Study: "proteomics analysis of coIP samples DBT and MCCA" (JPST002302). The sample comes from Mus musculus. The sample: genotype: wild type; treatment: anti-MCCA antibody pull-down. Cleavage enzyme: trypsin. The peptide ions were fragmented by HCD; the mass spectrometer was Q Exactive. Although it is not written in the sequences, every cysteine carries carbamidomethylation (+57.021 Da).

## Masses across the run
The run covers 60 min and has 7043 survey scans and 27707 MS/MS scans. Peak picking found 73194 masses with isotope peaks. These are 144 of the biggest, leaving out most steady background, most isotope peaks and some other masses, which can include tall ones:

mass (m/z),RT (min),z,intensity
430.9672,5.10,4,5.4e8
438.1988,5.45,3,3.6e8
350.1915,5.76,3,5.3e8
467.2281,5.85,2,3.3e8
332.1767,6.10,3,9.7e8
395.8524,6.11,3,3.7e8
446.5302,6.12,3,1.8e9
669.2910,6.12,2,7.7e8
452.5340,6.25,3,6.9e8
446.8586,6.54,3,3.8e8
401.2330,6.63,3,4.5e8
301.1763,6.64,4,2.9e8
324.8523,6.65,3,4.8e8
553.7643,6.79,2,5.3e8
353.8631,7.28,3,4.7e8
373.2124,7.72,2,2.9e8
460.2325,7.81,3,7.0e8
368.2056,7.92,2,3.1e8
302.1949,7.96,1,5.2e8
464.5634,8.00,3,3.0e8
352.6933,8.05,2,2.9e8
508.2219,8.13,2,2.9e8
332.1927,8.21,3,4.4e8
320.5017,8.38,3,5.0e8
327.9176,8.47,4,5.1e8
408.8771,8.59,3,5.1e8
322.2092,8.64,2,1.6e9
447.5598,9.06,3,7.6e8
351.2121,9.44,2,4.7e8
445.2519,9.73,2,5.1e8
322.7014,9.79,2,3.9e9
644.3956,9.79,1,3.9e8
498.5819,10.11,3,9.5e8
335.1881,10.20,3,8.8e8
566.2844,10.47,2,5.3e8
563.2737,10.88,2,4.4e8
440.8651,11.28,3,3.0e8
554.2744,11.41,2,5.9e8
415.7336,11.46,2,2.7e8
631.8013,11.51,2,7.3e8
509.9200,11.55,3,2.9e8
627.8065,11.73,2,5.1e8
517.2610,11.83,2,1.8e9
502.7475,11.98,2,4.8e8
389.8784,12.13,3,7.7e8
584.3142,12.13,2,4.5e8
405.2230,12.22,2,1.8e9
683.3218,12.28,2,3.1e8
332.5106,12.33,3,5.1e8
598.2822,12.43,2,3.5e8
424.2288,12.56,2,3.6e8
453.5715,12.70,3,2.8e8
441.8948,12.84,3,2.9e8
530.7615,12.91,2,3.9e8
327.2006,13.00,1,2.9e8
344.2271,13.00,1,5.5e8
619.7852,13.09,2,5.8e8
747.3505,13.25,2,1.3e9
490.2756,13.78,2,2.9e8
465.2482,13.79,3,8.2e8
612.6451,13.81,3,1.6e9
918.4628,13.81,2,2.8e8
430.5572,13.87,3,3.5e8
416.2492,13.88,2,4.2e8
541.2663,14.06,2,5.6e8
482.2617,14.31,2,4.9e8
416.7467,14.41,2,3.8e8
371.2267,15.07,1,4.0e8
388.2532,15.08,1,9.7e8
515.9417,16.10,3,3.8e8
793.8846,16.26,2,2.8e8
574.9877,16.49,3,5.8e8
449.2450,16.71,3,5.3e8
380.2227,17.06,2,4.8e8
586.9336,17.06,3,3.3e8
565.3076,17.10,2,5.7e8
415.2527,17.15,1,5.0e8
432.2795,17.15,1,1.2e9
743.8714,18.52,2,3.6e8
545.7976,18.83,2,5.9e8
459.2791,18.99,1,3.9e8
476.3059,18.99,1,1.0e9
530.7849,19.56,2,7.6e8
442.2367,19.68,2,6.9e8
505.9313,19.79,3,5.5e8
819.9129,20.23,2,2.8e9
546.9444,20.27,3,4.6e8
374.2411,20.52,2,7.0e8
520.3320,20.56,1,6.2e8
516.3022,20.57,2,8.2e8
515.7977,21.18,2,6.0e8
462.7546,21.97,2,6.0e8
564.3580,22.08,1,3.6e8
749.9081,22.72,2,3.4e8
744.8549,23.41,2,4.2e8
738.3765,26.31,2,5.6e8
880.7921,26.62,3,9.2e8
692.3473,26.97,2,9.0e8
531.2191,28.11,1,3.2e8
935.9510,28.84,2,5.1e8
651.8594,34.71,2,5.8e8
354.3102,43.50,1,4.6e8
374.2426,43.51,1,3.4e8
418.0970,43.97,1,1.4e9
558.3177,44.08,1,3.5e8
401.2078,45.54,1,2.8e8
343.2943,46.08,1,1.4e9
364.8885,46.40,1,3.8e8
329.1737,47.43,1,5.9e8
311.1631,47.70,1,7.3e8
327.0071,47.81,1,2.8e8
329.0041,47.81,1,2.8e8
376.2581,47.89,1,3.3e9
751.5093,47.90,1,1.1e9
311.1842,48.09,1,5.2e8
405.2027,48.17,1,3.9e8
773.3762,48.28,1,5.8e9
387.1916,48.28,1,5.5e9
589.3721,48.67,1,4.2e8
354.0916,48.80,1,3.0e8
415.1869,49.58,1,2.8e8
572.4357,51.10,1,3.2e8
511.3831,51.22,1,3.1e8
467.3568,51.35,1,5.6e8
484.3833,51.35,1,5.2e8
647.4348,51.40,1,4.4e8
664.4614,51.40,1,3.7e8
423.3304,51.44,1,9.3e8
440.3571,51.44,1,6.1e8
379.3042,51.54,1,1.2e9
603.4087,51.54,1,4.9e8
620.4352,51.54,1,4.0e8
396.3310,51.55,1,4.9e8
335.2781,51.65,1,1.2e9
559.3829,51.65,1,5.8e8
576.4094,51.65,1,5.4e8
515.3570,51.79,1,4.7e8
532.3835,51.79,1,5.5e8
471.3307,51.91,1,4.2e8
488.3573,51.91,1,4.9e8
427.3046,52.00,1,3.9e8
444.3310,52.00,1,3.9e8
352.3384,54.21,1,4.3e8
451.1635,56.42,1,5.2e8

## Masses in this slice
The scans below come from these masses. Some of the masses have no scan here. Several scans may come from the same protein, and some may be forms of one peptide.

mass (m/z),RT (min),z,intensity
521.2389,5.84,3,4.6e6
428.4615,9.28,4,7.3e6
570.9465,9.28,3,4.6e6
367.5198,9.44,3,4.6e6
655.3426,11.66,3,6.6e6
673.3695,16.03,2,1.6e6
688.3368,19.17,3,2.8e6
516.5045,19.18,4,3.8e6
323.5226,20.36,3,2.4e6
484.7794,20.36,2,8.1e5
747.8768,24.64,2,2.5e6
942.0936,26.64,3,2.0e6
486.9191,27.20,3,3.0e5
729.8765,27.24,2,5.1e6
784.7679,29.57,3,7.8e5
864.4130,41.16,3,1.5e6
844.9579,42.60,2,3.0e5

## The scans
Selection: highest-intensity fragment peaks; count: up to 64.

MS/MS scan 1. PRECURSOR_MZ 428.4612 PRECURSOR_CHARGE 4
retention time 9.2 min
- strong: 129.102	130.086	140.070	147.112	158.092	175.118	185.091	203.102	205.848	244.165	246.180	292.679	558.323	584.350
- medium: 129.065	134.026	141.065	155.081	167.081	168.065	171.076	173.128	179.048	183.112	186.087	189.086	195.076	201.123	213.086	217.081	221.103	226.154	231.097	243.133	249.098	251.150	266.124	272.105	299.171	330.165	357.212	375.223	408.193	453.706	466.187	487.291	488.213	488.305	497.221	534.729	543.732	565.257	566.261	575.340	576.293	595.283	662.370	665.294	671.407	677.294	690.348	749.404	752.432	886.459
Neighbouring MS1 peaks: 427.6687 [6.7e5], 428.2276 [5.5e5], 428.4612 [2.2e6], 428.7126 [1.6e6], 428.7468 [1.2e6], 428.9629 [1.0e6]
Peak labels: y1 (147.112), y2 (246.180), y3 (375.223), y4 (488.305), y5 (575.340), y6 (662.370), y7 (749.404), y8 (886.459), y10(2+) (576.293), y12(2+) (690.348), b2 (231.097), y1-H2O (129.102), y1-NH3 (130.086), y3-H2O (357.212), b2-H2O (213.086), a2 (203.102), int TDL (330.165)
Match: TETDLHQHSSSLEVK
Confidence in the match: 0.99
Not ruled out: none

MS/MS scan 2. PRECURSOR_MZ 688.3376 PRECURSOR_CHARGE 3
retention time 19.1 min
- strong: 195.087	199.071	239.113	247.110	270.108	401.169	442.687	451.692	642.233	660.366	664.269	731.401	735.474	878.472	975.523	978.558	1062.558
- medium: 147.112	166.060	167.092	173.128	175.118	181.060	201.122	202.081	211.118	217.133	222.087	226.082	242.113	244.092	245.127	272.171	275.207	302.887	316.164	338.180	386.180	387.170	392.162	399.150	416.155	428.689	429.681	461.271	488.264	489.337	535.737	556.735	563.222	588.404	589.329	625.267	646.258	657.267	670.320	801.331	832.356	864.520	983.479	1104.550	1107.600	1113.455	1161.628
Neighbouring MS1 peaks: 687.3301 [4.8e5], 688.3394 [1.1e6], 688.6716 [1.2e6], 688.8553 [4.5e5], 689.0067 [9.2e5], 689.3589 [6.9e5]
Peak labels: y1 (147.112), y4 (461.271), y5 (589.329), y6 (660.366), y7 (731.401), y8 (878.472), y9 (975.523), y9(2+) (488.264), y10 (1062.558), y11 (1161.628), b2 (239.113), b3 (386.180), b5 (664.269), b6 (801.331), b6(2+) (401.169), b7(2+) (451.692), b5-H2O (646.258), b6-H2O(2+) (392.162), b7-H2O(2+) (442.687), b9-H2O(2+) (535.737), a2 (211.118), int TV-CO (173.128), int TV (201.122), int SN (202.081), int PF-CO (217.133), int PF (245.127), int PFA (316.164), int HTV (338.180), int YDH (416.155), int HFYD (563.222)
Match: THFYDHTVSPFAAQSNIK
Confidence in the match: 0.99
Not ruled out: none

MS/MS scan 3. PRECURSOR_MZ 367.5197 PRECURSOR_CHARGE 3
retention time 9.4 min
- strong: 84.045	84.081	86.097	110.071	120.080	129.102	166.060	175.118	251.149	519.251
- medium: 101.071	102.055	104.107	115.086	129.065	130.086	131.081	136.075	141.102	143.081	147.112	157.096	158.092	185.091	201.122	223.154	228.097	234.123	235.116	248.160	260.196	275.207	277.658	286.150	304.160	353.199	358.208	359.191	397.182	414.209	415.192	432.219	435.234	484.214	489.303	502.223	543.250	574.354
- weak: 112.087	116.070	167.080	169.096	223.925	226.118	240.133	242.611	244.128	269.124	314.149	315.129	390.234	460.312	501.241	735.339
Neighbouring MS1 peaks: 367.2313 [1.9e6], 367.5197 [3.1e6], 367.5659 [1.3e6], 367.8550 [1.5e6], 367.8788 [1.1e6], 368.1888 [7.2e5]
Peak labels: y1 (175.118), y2 (304.160), y3 (432.219), y4 (519.251), b2 (251.149), b4 (435.234), y1-NH3 (158.092), y2-H2O (286.150), y3-H2O (414.209), y3-NH3 (415.192), y4-H2O (501.241), y4-NH3 (502.223), y6-H2O (735.339), a2 (223.154), int PS-CO (157.096), int PS-H2O (167.080), int PS (185.091), int HP (235.116), immonium E-H2O (84.045), immonium L/I (86.097), immonium Q (101.071), immonium E (102.055), immonium H (110.071), immonium R-NH3 (112.087), immonium F (120.080)
Match: IHPSFSQER
Confidence in the match: 0.99
Not ruled out: none

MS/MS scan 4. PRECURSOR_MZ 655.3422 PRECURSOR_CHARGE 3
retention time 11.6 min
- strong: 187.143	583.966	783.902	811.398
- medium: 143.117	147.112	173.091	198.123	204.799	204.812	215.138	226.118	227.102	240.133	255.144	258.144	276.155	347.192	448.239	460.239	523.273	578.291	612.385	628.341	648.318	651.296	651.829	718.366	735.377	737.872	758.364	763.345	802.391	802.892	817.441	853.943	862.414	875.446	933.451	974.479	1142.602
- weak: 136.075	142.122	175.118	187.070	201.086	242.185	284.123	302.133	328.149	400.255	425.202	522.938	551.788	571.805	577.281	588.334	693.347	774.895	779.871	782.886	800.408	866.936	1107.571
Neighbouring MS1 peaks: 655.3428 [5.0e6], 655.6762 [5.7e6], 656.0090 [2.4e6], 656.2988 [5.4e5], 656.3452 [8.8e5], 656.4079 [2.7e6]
Peak labels: y1 (147.112), y2 (276.155), y4 (460.239), y5 (588.334), y7 (817.441), y10 (1142.602), y10(2+) (571.805), y13(2+) (735.377), y14(2+) (783.902), b2 (173.091), y2-H2O (258.144), y7-NH3 (800.408), y14-H2O(2+) (774.895), int PET (328.149), int PPET (425.202), int PPETPE (651.296)
Match: ATPQPPETPEVTQKPSEK
Confidence in the match: 0.90
Not ruled out: none

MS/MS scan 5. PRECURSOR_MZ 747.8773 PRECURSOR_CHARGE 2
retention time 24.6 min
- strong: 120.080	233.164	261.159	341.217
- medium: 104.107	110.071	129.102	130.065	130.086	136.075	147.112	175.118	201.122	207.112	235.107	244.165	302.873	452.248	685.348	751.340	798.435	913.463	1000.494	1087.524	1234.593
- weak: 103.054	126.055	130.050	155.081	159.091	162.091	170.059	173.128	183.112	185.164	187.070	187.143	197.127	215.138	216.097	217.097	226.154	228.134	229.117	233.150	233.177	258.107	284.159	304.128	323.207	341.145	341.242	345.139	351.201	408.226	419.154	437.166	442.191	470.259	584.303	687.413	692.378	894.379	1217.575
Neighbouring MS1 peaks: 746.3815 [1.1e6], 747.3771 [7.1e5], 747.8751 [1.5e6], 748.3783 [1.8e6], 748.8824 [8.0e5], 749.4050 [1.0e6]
Peak labels: y1 (147.112), y2 (244.165), y3 (341.217), y4 (470.259), y5 (584.303), y6 (685.348), y7 (798.435), y8 (913.463), y9 (1000.494), y10 (1087.524), y11 (1234.593), b2 (261.159), b3 (408.226), y1-H2O (129.102), y1-NH3 (130.086), y2-H2O (226.154), y3-H2O (323.207), y4-H2O (452.248), y11-NH3 (1217.575), a2 (233.164), int IT-CO (187.143), int IT-H2O (197.127), int DI-CO (201.122), int FS-CO (207.112), int IT (215.138), int TN (216.097), int FS-H2O (217.097), int DI (229.117), int FS (235.107), int NEP (341.145), int TNE (345.139), int FSSD (437.166), int TNEP (442.191), immonium F (120.080)
Match: FIFSSDITNEPPK
Confidence in the match: 0.99
Not ruled out: none

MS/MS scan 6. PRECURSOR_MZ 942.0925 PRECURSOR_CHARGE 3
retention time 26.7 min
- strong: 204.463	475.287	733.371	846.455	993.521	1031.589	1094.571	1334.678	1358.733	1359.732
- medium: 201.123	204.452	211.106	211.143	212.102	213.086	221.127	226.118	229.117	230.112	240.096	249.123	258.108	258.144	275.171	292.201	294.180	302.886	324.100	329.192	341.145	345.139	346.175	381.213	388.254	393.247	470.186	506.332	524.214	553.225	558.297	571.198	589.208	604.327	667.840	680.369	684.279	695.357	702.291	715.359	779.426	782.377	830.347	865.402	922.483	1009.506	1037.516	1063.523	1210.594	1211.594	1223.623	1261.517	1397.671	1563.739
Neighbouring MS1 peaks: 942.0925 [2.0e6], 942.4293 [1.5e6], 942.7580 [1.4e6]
Peak labels: y2 (275.171), y3 (388.254), y4 (475.287), y5 (604.327), y6 (733.371), y7 (846.455), y8 (993.521), y9 (1094.571), y13 (1563.739), y13(2+) (782.377), b3 (230.112), b4 (345.139), b6 (589.208), b7 (702.291), b8 (830.347), b12 (1261.517), y2-NH3 (258.144), y6-H2O (715.359), b3-H2O (212.102), b6-H2O (571.198), b7-H2O (684.279), int PDQ (341.145), int PDQE (470.186)
Match: ATGDEDLQTENSPDQETFLEESLQK
Confidence in the match: 0.99
Not ruled out: none

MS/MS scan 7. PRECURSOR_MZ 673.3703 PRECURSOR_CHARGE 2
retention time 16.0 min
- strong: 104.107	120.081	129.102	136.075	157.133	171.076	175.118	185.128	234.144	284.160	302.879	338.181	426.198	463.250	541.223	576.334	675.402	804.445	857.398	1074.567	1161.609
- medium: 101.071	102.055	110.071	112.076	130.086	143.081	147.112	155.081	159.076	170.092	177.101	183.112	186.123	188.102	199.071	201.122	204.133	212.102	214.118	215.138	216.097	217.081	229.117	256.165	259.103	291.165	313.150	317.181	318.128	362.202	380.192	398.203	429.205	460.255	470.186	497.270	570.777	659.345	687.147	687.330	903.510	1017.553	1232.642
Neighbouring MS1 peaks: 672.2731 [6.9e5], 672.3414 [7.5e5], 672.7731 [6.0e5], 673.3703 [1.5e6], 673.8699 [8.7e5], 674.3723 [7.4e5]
Peak labels: y1 (147.112), y2 (234.144), y3 (362.202), y4 (463.250), y5 (576.334), y6 (675.402), y7 (804.445), y8 (903.510), y9 (1017.553), y10 (1074.567), y11 (1161.609), y12 (1232.642), b2 (185.128), y1-H2O (129.102), y1-NH3 (130.086), b5-NH3 (426.198), a2 (157.133), int ASG (216.097), int SGN (259.103), immonium Q (101.071), immonium E (102.055)
Match: LASGNVEVLTQSK
Confidence in the match: 0.99
Not ruled out: none

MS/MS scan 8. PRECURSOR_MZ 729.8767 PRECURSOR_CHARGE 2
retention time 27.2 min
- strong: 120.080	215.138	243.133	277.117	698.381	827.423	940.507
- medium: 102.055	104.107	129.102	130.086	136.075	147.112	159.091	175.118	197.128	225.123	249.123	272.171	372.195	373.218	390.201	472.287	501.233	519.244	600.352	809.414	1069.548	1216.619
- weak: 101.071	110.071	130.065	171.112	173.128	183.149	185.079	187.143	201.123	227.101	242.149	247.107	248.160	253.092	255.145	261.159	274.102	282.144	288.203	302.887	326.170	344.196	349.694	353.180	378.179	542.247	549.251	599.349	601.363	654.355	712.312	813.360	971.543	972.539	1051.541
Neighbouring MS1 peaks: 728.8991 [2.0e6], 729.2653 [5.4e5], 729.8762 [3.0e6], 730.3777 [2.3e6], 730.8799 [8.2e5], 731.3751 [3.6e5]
Peak labels: y1 (175.118), y2 (272.171), y3 (373.218), y4 (472.287), y6 (698.381), y6(2+) (349.694), y7 (827.423), y8 (940.507), y9 (1069.548), y10 (1216.619), b2 (243.133), b3 (390.201), b4 (519.244), y2-NH3 (255.145), y7-H2O (809.414), y9-H2O (1051.541), b2-H2O (225.123), b3-H2O (372.195), b4-H2O (501.233), a1 (102.055), a2 (215.138), int VT-CO (173.128), int VT (201.123), int EP (227.101), int FE-CO (249.123), int LF (261.159), int FE (277.117), int PEV (326.170), immonium F (120.080)
Match: ELFELEPEVTPR
Confidence in the match: 0.99
Not ruled out: none

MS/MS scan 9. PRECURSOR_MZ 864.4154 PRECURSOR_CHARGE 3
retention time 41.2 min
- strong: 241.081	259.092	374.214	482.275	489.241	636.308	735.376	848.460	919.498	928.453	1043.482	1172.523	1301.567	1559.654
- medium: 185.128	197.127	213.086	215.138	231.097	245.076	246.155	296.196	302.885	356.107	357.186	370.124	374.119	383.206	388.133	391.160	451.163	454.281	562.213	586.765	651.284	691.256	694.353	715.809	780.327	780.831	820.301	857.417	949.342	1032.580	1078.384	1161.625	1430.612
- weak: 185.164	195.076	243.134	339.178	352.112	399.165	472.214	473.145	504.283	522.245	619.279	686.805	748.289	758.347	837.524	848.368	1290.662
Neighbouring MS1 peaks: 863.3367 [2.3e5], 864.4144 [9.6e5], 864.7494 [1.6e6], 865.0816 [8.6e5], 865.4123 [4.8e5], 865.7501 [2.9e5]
Peak labels: y2 (246.155), y3 (374.214), y4 (489.241), y5 (636.308), y6 (735.376), y7 (848.460), y8 (919.498), y9 (1032.580), y10 (1161.625), y11 (1290.662), b2 (197.127), b3 (296.196), b4 (482.275), b6 (694.353), b7 (857.417), b8 (928.453), b9 (1043.482), b10 (1172.523), b11 (1301.567), b12 (1430.612), b13 (1559.654), y3-NH3 (357.186), y4-NH3 (472.214), y5-NH3 (619.279), a4 (454.281), int LA (185.128), int PD (213.086), int EL-CO (215.138), int EE-CO (231.097), int EE-H2O (241.081), int EL (243.134), int DE (245.076), int EE (259.092), int DEE-H2O (356.107), int EEE-H2O (370.124), int DEE (374.119), int PVW (383.206), int EEE (388.133), int FDQ (391.160), int WPD (399.165), int PDYAD (562.213), int PDYADE (691.256), int PVWPDY (758.347)
Match: VPVWPDYADEEEELALVFDQAR
Confidence in the match: 0.75
Not ruled out: PVVWPDYADEEEELALVFDQAR, 0.20

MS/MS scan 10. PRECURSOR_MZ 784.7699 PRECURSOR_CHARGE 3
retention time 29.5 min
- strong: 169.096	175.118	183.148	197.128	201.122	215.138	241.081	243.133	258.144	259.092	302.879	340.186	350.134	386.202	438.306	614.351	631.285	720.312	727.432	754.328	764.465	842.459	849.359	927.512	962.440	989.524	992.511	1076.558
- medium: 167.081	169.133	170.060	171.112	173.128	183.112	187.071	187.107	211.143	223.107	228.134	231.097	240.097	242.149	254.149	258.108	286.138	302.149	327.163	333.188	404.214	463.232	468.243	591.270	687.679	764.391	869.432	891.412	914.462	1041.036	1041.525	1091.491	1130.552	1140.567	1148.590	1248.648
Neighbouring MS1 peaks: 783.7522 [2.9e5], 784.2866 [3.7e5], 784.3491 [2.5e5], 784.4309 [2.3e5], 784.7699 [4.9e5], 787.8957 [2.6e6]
Peak labels: y3 (404.214), y5 (614.351), y6 (727.432), y7 (842.459), y8 (989.524), y9 (1076.558), y11 (1248.648), b4 (438.306), b8 (764.465), y2-NH3 (258.144), y3-H2O (386.202), b4-NH3(2+) (211.143), int PASA (327.163), int PLE (340.186), int SFD (350.134), int PIEQ (468.243)
Match: KLPVPASAPLETASFDLPIEQK via the M+1 peak
Confidence in the match: 0.90
Not ruled out: none

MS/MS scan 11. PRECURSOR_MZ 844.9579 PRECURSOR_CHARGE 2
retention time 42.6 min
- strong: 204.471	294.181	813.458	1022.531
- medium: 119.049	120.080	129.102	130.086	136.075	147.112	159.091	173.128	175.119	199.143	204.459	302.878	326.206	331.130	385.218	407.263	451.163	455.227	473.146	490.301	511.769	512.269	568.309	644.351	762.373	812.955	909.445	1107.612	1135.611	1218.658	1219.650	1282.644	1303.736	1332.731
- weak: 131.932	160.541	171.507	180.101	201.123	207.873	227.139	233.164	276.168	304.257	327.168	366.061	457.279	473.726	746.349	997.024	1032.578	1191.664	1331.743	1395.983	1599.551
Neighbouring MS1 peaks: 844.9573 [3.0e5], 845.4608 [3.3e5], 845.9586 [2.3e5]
Peak labels: y1 (147.112), y2 (294.181), y3 (407.263), b3 (385.218), b6 (762.373), b7 (909.445), b7(2+) (455.227), b8 (1022.531), b8(2+) (511.769), b9 (1135.611), b9(2+) (568.309), b10 (1282.644), y1-H2O (129.102), y1-NH3 (130.086), y2-H2O (276.168), y4-CH4SO (490.301), a9 (1107.612), precursor-CH4SO(2+) (812.955), immonium F (120.080), precursor-CH4SO(2+) 13C (813.458)
Match: RLDFTEFLLM(+15.99)IFK
Confidence in the match: 0.98
Not ruled out: none

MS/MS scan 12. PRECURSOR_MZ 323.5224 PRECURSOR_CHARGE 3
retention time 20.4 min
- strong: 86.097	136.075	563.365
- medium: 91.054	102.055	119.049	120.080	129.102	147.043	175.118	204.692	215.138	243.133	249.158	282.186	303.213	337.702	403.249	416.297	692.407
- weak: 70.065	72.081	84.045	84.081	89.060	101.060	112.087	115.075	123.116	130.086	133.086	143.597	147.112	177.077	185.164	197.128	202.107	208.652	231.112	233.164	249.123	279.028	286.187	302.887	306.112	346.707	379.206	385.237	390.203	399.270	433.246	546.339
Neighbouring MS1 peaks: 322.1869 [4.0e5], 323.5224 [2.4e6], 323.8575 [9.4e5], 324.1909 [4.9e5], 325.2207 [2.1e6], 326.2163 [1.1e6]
Peak labels: y1 (175.118), y2 (303.213), y3 (416.297), y3(2+) (208.652), y4 (563.365), y4(2+) (282.186), y5 (692.407), y5(2+) (346.707), y6(2+) (403.249), y2-NH3 (286.187), y2-NH3(2+) (143.597), y3-NH3 (399.270), y4-NH3 (546.339), y5-H2O(2+) (337.702), a2 (249.158), int LE-CO (215.138), int LE (243.133), int LEF (390.203), immonium E-H2O (84.045), immonium K-NH3 (84.081), immonium L/I (86.097), immonium E (102.055), immonium R-NH3 (112.087), immonium F (120.080), immonium Y (136.075)
Match: YLEFLKR
Confidence in the match: 0.99
Not ruled out: none

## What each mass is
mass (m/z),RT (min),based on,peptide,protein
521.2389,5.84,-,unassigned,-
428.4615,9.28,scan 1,TETDLHQHSSSLEVK,Ttn
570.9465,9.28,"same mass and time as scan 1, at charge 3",TETDLHQHSSSLEVK,Ttn
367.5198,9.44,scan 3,IHPSFSQER,Ttn
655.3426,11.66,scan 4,ATPQPPETPEVTQKPSEK,Cmya5
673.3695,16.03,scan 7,LASGNVEVLTQSK,Cmya5
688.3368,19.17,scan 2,THFYDHTVSPFAAQSNIK,Ttn
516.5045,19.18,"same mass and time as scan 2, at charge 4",THFYDHTVSPFAAQSNIK,Ttn
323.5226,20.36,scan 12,YLEFLKR,Ttn
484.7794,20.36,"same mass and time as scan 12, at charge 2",YLEFLKR,Ttn
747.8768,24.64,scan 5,FIFSSDITNEPPK,Ttn
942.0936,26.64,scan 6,ATGDEDLQTENSPDQETFLEESLQK,Ttn
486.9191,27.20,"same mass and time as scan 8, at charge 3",ELFELEPEVTPR,Ttn
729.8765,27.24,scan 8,ELFELEPEVTPR,Ttn
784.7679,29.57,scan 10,KLPVPASAPLETASFDLPIEQK via the M+1 peak,Cmya5
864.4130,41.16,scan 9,VPVWPDYADEEEELALVFDQAR (uncertain),"Ttn, if the peptide is right"
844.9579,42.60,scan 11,RLDFTEFLLM(+15.99)IFK,"FLG2 of Homo sapiens, a contaminant"

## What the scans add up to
- Scans 1, 2, 3, 5, 6, 8 and 12: 7 peptides of Isoform 3 of Titin (Ttn, A2ASS6-3). These scans cover residues 3513-3527, 3565-3571, 3752-3776, 4028-4036, 4081-4092, 4103-4115 and 4240-4257 of its 5508 residues. Scan 9 may belong here too.
- Scans 4, 7 and 10: 3 peptides of Cardiomyopathy-associated protein 5 (Cmya5, Q70KF4). These scans cover residues 1742-1763, 1917-1929 and 1938-1955 of its 3739 residues.